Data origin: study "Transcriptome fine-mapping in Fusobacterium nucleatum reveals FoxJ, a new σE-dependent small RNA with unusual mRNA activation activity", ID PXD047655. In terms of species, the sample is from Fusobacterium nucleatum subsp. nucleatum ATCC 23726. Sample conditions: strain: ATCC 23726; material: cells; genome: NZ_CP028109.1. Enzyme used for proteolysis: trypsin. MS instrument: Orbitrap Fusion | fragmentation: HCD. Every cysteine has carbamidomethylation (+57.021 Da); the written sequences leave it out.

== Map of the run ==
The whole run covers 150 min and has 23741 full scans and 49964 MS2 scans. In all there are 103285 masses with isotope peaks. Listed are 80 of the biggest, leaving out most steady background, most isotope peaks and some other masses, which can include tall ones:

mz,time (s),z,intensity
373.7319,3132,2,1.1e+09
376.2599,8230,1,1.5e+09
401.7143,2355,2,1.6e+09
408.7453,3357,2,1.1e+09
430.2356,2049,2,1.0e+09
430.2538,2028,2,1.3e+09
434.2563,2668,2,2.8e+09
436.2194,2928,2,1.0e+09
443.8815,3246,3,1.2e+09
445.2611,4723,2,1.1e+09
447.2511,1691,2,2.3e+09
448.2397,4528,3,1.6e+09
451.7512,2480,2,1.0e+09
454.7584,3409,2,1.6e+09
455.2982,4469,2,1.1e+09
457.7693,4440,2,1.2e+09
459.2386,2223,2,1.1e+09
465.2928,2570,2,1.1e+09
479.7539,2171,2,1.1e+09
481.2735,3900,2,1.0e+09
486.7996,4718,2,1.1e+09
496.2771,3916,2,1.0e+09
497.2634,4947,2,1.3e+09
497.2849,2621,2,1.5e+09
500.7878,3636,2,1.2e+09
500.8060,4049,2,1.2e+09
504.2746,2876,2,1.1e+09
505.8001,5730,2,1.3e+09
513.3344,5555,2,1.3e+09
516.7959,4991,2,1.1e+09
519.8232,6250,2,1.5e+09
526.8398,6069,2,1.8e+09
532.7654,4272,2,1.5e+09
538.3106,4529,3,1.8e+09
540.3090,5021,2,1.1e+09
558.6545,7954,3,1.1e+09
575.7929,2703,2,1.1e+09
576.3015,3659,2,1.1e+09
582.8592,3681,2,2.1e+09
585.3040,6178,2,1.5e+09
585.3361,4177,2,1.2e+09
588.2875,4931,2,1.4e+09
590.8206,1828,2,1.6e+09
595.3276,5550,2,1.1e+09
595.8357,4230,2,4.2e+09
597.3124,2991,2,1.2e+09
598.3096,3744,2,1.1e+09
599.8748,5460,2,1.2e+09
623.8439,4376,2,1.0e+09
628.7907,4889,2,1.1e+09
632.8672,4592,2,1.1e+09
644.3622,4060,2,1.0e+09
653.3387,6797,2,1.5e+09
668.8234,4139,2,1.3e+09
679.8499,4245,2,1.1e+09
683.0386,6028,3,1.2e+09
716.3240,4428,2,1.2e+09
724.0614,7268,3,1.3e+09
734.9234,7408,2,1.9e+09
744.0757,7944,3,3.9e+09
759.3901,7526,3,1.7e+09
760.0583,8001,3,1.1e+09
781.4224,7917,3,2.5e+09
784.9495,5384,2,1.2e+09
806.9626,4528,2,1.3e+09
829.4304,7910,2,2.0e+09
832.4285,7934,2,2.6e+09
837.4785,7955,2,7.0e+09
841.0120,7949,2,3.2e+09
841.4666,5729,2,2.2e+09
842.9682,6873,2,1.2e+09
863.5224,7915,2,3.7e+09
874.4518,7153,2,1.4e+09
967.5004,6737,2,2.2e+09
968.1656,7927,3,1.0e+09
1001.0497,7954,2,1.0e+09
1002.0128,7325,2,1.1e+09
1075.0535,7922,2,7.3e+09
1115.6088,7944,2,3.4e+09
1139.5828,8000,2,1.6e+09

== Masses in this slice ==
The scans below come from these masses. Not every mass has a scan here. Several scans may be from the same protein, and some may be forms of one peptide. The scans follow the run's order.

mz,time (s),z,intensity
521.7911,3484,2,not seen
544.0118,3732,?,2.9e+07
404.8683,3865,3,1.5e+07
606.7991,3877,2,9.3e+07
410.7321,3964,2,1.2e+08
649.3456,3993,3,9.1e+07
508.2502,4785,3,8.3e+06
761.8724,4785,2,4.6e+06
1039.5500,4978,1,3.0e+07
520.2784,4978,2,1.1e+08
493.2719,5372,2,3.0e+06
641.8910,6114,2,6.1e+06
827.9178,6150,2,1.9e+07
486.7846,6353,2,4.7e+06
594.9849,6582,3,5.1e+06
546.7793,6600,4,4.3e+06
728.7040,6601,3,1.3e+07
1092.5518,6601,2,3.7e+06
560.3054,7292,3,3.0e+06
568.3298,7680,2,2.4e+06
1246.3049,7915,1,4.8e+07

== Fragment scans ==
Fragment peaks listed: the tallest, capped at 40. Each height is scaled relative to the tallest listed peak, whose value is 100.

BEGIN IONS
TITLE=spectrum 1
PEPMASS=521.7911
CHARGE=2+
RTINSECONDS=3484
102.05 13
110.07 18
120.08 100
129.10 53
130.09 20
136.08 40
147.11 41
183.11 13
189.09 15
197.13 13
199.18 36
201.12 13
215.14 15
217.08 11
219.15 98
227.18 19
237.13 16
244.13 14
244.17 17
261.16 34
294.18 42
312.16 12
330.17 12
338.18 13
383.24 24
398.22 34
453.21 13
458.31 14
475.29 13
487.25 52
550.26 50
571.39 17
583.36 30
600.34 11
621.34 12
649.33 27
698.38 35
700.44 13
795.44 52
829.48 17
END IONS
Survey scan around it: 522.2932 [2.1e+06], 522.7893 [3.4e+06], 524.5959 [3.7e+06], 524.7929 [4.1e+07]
Best candidate: LSEILPENK
Conf.: secure, 99%
Next best: none
Source protein: ABC transporter, substrate-binding protein (troA, D5RAS6)
Labelled peaks: 147.11 [y1]; 261.16 [y2]; 487.25 [y4]; 244.13 [y4++]; 600.34 [y5]; 201.12 [b2]; 330.17 [b3]; 129.10 [y1-H2O]; 130.09 [y1-NH3]; 183.11 [b2-H2O]; 312.16 [b3-H2O]; 102.05 [E immonium]

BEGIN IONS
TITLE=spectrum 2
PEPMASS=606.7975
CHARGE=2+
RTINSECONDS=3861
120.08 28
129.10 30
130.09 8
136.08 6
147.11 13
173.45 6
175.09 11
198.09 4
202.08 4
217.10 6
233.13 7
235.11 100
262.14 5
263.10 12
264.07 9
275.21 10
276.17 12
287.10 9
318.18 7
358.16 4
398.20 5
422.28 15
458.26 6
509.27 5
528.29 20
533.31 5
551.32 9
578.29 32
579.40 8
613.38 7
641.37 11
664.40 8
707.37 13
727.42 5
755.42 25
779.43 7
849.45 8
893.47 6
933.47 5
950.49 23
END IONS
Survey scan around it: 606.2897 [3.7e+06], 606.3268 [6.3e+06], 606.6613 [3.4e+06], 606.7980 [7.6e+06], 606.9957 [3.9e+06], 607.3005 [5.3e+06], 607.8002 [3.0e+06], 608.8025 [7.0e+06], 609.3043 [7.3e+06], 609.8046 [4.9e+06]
Best candidate: DFGNDIEFKK
Conf.: secure, 99%
Next best: none
Source protein: Lysine 5,6-aminomutase alpha subunit (FN1863, Q8RHX7)
Labelled peaks: 147.11 [y1]; 275.21 [y2]; 422.28 [y3]; 551.32 [y4]; 664.40 [y5]; 779.43 [y6]; 893.47 [y7]; 950.49 [y8]; 263.10 [b2]; 129.10 [y1-H2O]; 130.09 [y1-NH3]; 533.31 [y4-H2O]; 933.47 [y8-NH3]; 235.11 [a2]; 276.17 [internal-FK]; 287.10 [internal-GND]; 358.16 [internal-DIE]; 120.08 [F immonium]

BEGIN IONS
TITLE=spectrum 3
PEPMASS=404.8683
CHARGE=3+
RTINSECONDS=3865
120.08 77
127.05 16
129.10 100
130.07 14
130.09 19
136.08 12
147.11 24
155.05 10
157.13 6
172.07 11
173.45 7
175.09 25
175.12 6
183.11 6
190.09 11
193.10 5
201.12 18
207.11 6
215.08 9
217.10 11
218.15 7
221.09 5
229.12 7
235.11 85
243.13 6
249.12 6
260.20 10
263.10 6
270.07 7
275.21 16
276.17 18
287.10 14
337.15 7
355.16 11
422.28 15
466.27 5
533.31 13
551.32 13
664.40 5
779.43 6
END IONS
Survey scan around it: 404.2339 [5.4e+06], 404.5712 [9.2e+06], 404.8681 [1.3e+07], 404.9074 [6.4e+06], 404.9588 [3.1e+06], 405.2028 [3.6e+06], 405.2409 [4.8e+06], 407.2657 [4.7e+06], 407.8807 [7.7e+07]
Same neutral mass as scan 2, at another charge and at about the same time. Shared peaks include scan 2's b2, y1, y2, y3, y4, y5 and y6.
Best candidate: DFGNDIEFKK
Conf.: secure, 99%
Next best: none
Source protein: Lysine 5,6-aminomutase alpha subunit (FN1863, Q8RHX7)
Labelled peaks: 147.11 [y1]; 275.21 [y2]; 422.28 [y3]; 551.32 [y4]; 664.40 [y5]; 779.43 [y6]; 263.10 [b2]; 129.10 [y1-H2O]; 130.09 [y1-NH3]; 533.31 [y4-H2O]; 235.11 [a2]; 172.07 [internal-GN]; 201.12 [internal-DI-CO]; 229.12 [internal-DI]; 243.13 [internal-IE]; 276.17 [internal-FK]; 287.10 [internal-GND]; 120.08 [F immonium]

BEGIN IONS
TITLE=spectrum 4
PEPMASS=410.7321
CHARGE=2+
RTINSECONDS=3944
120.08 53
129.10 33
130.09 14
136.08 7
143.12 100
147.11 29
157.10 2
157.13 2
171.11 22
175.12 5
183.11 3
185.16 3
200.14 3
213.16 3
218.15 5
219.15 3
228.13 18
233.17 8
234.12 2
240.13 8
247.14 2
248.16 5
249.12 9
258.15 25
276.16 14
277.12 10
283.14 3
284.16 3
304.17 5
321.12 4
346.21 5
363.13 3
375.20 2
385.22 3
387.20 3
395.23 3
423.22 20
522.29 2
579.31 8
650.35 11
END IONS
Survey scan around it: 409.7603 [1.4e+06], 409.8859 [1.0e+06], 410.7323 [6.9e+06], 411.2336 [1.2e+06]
Best candidate: GLAGVFEK
Conf.: secure, 99%
Next best: none
Source protein: Lysine 5,6-aminomutase alpha subunit (FN1863, Q8RHX7)
Labelled peaks: 147.11 [y1]; 276.16 [y2]; 423.22 [y3]; 522.29 [y4]; 579.31 [y5]; 650.35 [y6]; 171.11 [b2]; 129.10 [y1-H2O]; 130.09 [y1-NH3]; 258.15 [y2-H2O]; 143.12 [a2]; 157.10 [internal-GV]; 219.15 [internal-VF-CO]; 228.13 [internal-AGV]; 247.14 [internal-VF]; 249.12 [internal-FE-CO]; 277.12 [internal-FE]; 304.17 [internal-GVF]; 375.20 [internal-AGVF]; 120.08 [F immonium]

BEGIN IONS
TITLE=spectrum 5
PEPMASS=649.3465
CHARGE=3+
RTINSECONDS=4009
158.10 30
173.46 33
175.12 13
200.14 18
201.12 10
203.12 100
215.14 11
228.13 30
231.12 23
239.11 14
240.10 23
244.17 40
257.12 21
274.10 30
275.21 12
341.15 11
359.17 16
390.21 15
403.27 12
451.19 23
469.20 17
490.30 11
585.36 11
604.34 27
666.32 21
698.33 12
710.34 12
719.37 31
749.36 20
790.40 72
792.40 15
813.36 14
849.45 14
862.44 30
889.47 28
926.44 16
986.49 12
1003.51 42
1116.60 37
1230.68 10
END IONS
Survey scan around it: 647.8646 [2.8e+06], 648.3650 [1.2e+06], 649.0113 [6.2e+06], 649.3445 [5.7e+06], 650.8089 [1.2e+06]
Best candidate: no confident match
Some peaks fit a peptide that may have been co-isolated: MVQQQTILNVADNSGAKK (3+), giving 231.12 [b2]; 275.21 [y2]; 359.17 [b3]; 403.27 [y4]; 490.30 [y5]; 604.34 [y6]; 719.37 [y7]; 790.40 [y8]; 889.47 [y9]; 1003.51 [y10]; 1116.60 [y11]

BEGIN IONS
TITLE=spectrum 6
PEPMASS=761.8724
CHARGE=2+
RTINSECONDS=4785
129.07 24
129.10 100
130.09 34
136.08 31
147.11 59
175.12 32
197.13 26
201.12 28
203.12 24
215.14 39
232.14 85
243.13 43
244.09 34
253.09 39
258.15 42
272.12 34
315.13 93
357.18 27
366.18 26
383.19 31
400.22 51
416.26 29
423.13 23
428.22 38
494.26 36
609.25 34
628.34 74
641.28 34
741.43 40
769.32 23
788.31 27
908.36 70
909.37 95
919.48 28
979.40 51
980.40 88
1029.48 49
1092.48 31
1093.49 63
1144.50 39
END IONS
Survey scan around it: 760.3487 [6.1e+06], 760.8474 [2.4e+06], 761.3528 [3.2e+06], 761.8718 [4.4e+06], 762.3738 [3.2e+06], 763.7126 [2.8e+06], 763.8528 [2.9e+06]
Best candidate: KLHDLFCDFAEK
Conf.: secure, 99%
Next best: none
Source protein: DUF4241 domain-containing protein (HMPREF0397_0599, D5RBL4)
Labelled peaks: 147.11 [y1]; 769.32 [y6]; 1144.50 [y9]; 641.28 [y10++]; 494.26 [b4]; 1029.48 [b8]; 129.10 [y1-H2O]; 130.09 [y1-NH3]; 258.15 [y2-H2O]
Apparently also in the isolation window: AGADIIAPSDMMDGR (2+), giving 129.07 [b2]; 175.12 [y1]; 232.14 [y2]; 315.13 [b4]; 428.22 [b5]; 609.25 [y5]; 908.36 [y8]; 979.40 [y9]; 1092.48 [y10]

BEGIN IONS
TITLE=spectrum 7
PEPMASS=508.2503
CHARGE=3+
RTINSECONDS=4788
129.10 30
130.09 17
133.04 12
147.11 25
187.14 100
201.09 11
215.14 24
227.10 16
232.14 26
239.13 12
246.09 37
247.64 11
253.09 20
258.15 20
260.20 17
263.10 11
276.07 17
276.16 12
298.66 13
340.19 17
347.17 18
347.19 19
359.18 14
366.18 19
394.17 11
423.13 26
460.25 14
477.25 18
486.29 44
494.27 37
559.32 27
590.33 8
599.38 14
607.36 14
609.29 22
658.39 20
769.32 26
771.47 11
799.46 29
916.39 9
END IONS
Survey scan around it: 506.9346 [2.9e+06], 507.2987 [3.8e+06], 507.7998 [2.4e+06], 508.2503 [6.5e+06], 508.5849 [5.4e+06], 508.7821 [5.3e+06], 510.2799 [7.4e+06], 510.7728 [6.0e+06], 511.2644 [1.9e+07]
The same neutral mass as scan 6, in a different charge state and at about the same time. Shared peaks include that scan's b4, y1 and y6.
Best candidate: KLHDLFCDFAEK
Conf.: secure, 99%
Next best: none
Source protein: DUF4241 domain-containing protein (HMPREF0397_0599, D5RBL4)
Labelled peaks: 147.11 [y1]; 276.16 [y2]; 347.19 [y3]; 609.29 [y5]; 769.32 [y6]; 916.39 [y7]; 494.27 [b4]; 247.64 [b4++]; 607.36 [b5]; 129.10 [y1-H2O]; 130.09 [y1-NH3]; 258.15 [y2-H2O]; 477.25 [b4-NH3]; 239.13 [b4-NH3++]; 590.33 [b5-NH3]; 366.18 [internal-LHD]; 423.13 [internal-FCD]; 133.04 [C(cam) immonium]

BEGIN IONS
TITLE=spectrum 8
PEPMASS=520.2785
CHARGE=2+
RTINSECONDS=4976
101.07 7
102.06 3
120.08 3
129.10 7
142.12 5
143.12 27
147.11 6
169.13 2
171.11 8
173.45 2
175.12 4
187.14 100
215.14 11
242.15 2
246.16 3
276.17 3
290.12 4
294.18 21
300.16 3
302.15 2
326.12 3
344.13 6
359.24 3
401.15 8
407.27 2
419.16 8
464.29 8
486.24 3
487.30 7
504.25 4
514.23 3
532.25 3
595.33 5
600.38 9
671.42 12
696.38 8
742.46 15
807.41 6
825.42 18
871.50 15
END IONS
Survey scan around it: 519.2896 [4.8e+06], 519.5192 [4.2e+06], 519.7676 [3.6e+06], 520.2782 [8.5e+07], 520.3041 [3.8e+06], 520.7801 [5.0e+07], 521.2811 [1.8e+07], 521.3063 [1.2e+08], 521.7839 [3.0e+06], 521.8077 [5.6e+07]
Best candidate: TIETMGIFK
Conf.: secure, 99%
Next best: none
Source protein: Lysine 5,6-aminomutase alpha subunit (FN1863, Q8RHX7)
Labelled peaks: 147.11 [y1]; 294.18 [y2]; 407.27 [y3]; 464.29 [y4]; 595.33 [y5]; 696.38 [y6]; 825.42 [y7]; 215.14 [b2]; 129.10 [y1-H2O]; 276.17 [y2-H2O]; 807.41 [y7-H2O]; 187.14 [a2]; 143.12 [internal-GI-CO]; 171.11 [internal-GI]; 290.12 [internal-TMG]; 302.15 [internal-MGI]; 419.16 [internal-ETMG]; 102.06 [E immonium]; 120.08 [F immonium]

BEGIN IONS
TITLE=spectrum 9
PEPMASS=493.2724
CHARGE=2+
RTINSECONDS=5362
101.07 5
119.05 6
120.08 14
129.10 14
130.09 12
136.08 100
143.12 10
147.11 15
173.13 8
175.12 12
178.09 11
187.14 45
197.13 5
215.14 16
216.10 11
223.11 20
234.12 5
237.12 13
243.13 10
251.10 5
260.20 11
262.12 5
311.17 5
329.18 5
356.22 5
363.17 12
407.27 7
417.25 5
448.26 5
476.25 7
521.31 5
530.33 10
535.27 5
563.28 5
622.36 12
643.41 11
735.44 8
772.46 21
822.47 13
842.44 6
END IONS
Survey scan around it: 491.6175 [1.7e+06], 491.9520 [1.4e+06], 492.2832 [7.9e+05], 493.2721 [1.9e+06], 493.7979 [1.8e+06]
Best candidate: YSLTNFIK
Conf.: secure, 99%
Next best: none
Source protein: Site-specific DNA-methyltransferase (adenine-specific) (dam, D5REZ5)
Labelled peaks: 147.11 [y1]; 260.20 [y2]; 407.27 [y3]; 521.31 [y4]; 622.36 [y5]; 735.44 [y6]; 822.47 [y7]; 251.10 [b2]; 129.10 [y1-H2O]; 130.09 [y1-NH3]; 223.11 [a2]; 216.10 [internal-TN]; 234.12 [internal-NF-CO]; 262.12 [internal-NF]; 311.17 [internal-LTN-H2O]; 329.18 [internal-LTN]; 363.17 [internal-TNF]; 476.25 [internal-LTNF]; 120.08 [F immonium]; 136.08 [Y immonium]
Apparently also in the isolation window: TLEILLER (2+), giving 175.12 [y1]; 215.14 [b2]; 417.25 [y3]; 530.33 [y4]; 643.41 [y5]; 772.46 [y6]

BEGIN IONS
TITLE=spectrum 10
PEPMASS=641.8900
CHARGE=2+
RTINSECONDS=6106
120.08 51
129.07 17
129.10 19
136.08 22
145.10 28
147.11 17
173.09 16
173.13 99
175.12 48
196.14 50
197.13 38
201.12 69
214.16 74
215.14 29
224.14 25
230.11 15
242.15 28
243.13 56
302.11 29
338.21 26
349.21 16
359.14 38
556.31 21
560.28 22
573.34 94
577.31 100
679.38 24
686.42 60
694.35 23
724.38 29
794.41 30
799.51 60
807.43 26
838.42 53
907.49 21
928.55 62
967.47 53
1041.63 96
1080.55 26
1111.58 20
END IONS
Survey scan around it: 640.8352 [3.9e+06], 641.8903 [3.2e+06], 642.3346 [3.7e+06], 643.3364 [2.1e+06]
Best candidate: QILEILPTSLR
Conf.: secure, 99%
Next best: none
Source protein: Membrane protein (tctA, D5RCY5)
Labelled peaks: 175.12 [y1]; 573.34 [y5]; 686.42 [y6]; 799.51 [y7]; 928.55 [y8]; 1041.63 [y9]; 242.15 [b2]; 556.31 [y5-NH3]; 224.14 [b2-H2O]; 338.21 [b3-NH3]; 214.16 [a2]
Apparently also in the isolation window: SLLENFPGFTR (2+), giving 201.12 [b2]; 577.31 [y5]; 724.38 [y6]; 838.42 [y7]; 967.47 [y8]; 1080.55 [y9]

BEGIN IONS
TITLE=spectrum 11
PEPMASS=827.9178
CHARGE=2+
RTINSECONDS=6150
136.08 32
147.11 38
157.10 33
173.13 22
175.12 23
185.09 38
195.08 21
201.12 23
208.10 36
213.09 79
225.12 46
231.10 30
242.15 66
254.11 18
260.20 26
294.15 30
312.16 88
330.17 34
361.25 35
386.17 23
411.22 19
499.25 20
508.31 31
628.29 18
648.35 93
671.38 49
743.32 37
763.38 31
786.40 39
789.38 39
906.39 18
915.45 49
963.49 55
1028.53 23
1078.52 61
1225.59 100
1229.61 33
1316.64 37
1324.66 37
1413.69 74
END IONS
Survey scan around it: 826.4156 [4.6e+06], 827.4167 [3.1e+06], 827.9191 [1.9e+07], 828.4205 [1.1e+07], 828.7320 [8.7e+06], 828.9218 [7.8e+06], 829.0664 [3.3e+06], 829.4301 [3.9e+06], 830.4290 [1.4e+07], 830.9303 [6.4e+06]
Best candidate: LQPSSNLEDYFTLK
Conf.: secure, 99%
Next best: none
Source protein: DUF4241 domain-containing protein (HMPREF0397_0599, D5RBL4)
Labelled peaks: 147.11 [y1]; 260.20 [y2]; 361.25 [y3]; 508.31 [y4]; 671.38 [y5]; 786.40 [y6]; 915.45 [y7]; 1028.53 [y8]; 1229.61 [y10]; 1316.64 [y11]; 1413.69 [y12]; 242.15 [b2]; 225.12 [b2-NH3]; 386.17 [internal-PSSN]; 499.25 [internal-PSSNL]; 628.29 [internal-PSSNLE]; 136.08 [Y immonium]

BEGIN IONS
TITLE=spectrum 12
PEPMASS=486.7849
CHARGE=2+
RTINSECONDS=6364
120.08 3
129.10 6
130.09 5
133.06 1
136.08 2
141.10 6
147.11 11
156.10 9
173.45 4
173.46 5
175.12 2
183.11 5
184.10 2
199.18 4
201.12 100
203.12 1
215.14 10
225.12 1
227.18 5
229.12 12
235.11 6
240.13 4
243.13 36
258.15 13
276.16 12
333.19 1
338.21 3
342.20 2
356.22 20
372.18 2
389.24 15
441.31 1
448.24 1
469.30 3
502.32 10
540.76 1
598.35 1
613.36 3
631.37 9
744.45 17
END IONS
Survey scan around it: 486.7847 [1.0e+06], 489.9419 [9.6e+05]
Best candidate: DILEILEK
Conf.: probable, 90%
Next best: DLIELIEK [outside chance, 10%]
These differ only by I and L, which have the same mass.
Source protein: Site-specific DNA-methyltransferase (adenine-specific) (dam, D5REZ5)
Labelled peaks (first sequence): 147.11 [y1]; 276.16 [y2]; 389.24 [y3]; 502.32 [y4]; 631.37 [y5]; 744.45 [y6]; 229.12 [b2]; 342.20 [b3]; 129.10 [y1-H2O]; 130.09 [y1-NH3]; 258.15 [y2-H2O]; 613.36 [y5-H2O]; 201.12 [a2]; 199.18 [internal-IL-CO]; 215.14 [internal-LE-CO]; 225.12 [internal-LE-H2O]; 227.18 [internal-IL]; 243.13 [internal-LE]; 338.21 [internal-ILE-H2O]; 356.22 [internal-ILE]; 469.30 [internal-ILEI]

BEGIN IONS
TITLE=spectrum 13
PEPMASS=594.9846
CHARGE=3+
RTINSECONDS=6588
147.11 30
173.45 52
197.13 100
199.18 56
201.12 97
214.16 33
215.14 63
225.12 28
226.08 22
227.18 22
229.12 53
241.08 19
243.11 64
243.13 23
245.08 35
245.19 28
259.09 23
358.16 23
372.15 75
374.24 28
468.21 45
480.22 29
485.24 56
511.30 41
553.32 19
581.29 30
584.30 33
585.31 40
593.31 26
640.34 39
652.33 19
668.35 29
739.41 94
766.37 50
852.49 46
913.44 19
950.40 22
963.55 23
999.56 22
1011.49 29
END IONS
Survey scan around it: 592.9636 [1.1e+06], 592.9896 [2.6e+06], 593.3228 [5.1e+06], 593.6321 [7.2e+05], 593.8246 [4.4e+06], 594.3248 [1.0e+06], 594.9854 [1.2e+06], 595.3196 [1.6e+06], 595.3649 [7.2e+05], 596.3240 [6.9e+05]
Best candidate: QIEDLANFIVEHNIK
Conf.: secure, 99%
Next best: none
Source protein: ABC transporter, substrate-binding protein (troA, D5RAS6)
Labelled peaks: 147.11 [y1]; 374.24 [y3]; 511.30 [y4]; 640.34 [y5]; 739.41 [y6]; 852.49 [y7]; 999.56 [y8]; 225.12 [b2-NH3]; 468.21 [b4-H2O]; 581.29 [b5-H2O]; 652.33 [b6-H2O]; 766.37 [b7-H2O]; 913.44 [b8-H2O]; 214.16 [a2]; 358.16 [internal-IED]; 480.22 [internal-VEHN]

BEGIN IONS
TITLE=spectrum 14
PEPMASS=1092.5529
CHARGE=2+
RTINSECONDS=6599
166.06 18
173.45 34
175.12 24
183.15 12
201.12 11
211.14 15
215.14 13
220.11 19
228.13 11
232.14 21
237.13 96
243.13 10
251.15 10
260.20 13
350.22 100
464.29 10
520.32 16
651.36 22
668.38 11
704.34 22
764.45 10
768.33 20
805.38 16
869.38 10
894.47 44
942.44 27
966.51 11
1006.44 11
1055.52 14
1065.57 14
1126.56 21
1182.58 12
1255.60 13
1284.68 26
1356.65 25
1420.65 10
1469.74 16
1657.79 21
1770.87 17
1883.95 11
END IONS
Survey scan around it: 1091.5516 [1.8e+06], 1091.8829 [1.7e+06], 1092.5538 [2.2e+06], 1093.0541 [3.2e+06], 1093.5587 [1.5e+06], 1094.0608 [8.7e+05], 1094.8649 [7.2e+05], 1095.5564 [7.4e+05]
Best candidate: VHLLGMLTEAIHTPFM(+15.99)SDR
Conf.: secure, 99%
Next best: none
Source protein: Lysine 5,6-aminomutase alpha subunit (FN1863, Q8RHX7)
Labelled peaks: 175.12 [y1]; 768.33 [y6]; 869.38 [y7]; 1006.44 [y8]; 1420.65 [y12]; 237.13 [b2]; 350.22 [b3]; 520.32 [b5]; 651.36 [b6]; 764.45 [b7]; 1065.57 [b10]; 704.34 [y6-CH4SO]; 805.38 [y7-CH4SO]; 942.44 [y8-CH4SO]; 1055.52 [y9-CH4SO]; 1126.56 [y10-CH4SO]; 1255.60 [y11-CH4SO]; 1356.65 [y12-CH4SO]; 1469.74 [y13-CH4SO]; 1657.79 [y15-CH4SO]; 1770.87 [y16-CH4SO]; 1883.95 [y17-CH4SO]

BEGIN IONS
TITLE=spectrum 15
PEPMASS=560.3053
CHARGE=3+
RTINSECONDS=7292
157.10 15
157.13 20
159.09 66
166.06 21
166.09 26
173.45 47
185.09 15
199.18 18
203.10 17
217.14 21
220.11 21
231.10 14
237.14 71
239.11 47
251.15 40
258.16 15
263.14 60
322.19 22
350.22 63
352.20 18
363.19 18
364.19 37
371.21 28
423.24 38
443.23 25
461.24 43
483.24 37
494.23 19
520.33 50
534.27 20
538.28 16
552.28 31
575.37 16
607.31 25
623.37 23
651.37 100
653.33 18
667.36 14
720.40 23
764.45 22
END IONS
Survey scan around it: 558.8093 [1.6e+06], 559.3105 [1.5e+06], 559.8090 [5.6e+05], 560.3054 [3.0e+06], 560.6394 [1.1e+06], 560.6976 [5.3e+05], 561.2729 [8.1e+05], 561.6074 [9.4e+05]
Relative to scan 14, this peptide measures about 505.20 Da lighter. Shared peaks include scan 14's b2, b3, b5, b6 and b7. Moved by the same mass: scan 14's y6 to 263.14 (y2 here), y7 to 364.19 (y3 here).
Best candidate: VHLLGMLTEAIHTPF
Conf.: secure, 99%
Next best: none
Source protein: Lysine 5,6-aminomutase alpha subunit (FN1863, Q8RHX7)
Labelled peaks: 166.09 [y1]; 263.14 [y2]; 364.19 [y3]; 237.14 [b2]; 350.22 [b3]; 520.33 [b5]; 651.37 [b6]; 764.45 [b7]; 483.24 [y4-H2O]; 667.36 [y6-H2O]; 623.37 [a6]; 322.19 [internal-AIH]; 352.20 [internal-IHT]; 423.24 [internal-AIHT]

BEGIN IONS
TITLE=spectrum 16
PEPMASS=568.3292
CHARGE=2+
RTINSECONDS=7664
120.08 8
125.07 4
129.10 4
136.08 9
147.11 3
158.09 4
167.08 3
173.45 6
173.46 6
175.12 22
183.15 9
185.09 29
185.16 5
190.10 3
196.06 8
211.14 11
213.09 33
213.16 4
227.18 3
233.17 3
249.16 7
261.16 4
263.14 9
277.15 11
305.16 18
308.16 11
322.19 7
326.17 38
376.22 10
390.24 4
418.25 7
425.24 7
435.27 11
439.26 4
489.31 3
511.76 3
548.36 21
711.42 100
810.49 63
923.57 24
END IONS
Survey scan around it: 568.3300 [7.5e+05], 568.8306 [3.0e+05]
Best candidate: DPLVYLIFR
Conf.: secure, 99%
Next best: none
Source protein: DUF4241 domain-containing protein (HMPREF0397_0599, D5RBL4)
Labelled peaks: 175.12 [y1]; 322.19 [y2]; 435.27 [y3]; 548.36 [y4]; 711.42 [y5]; 810.49 [y6]; 923.57 [y7]; 213.09 [b2]; 326.17 [b3]; 425.24 [b4]; 158.09 [y1-NH3]; 305.16 [y2-NH3]; 418.25 [y3-NH3]; 308.16 [b3-H2O]; 185.09 [a2]; 183.15 [internal-PL-CO]; 185.16 [internal-LV-CO]; 211.14 [internal-PL]; 213.16 [internal-LV]; 227.18 [internal-LI]; 233.17 [internal-IF-CO]; 249.16 [internal-YL-CO]; 261.16 [internal-IF]; 263.14 [internal-VY]; 277.15 [internal-YL]; 376.22 [internal-LVY]; 390.24 [internal-YLI]; 489.31 [internal-LVYL]; 120.08 [F immonium]; 136.08 [Y immonium]

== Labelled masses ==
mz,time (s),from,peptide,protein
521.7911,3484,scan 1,LSEILPENK,troA
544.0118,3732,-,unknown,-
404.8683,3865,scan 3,DFGNDIEFKK,FN1863
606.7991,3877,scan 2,DFGNDIEFKK,FN1863
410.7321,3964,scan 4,GLAGVFEK,FN1863
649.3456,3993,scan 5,unknown,-
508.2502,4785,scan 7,KLHDLFCDFAEK,DUF4241 domain-containing protein (D5RBL4)
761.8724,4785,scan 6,KLHDLFCDFAEK,DUF4241 domain-containing protein (D5RBL4)
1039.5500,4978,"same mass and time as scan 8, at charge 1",TIETMGIFK,FN1863
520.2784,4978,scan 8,TIETMGIFK,FN1863
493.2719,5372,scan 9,YSLTNFIK,dam
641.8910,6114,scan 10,QILEILPTSLR,tctA
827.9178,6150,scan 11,LQPSSNLEDYFTLK,DUF4241 domain-containing protein (D5RBL4)
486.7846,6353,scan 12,DILEILEK,dam
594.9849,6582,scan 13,QIEDLANFIVEHNIK,troA
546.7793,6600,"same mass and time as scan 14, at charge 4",VHLLGMLTEAIHTPFM(+15.99)SDR,FN1863
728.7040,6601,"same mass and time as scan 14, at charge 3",VHLLGMLTEAIHTPFM(+15.99)SDR,FN1863
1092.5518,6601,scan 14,VHLLGMLTEAIHTPFM(+15.99)SDR,FN1863
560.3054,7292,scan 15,VHLLGMLTEAIHTPF,FN1863
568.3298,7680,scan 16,DPLVYLIFR,DUF4241 domain-containing protein (D5RBL4)
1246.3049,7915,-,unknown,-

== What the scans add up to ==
- Scans 1 and 13: 2 peptides of ABC transporter, substrate-binding protein (troA, D5RAS6). These scans cover residues 157-165 and 234-248 of its 312 residues.
- Scans 2, 3, 4, 8, 14 and 15: 5 peptides of Lysine 5,6-aminomutase alpha subunit (FN1863, Q8RHX7). These scans cover residues 403-421, 437-446, 467-475 and 494-501 of its 518 residues.
- Scans 6, 7, 11 and 16: 3 peptides of DUF4241 domain-containing protein (HMPREF0397_0599, D5RBL4). These scans cover residues 18-31, 57-65 and 145-156 of its 251 residues.
- Scans 9 and 12: 2 peptides of Site-specific DNA-methyltransferase (adenine-specific) (dam, D5REZ5). These scans cover residues 42-49 and 321-328 of its 670 residues.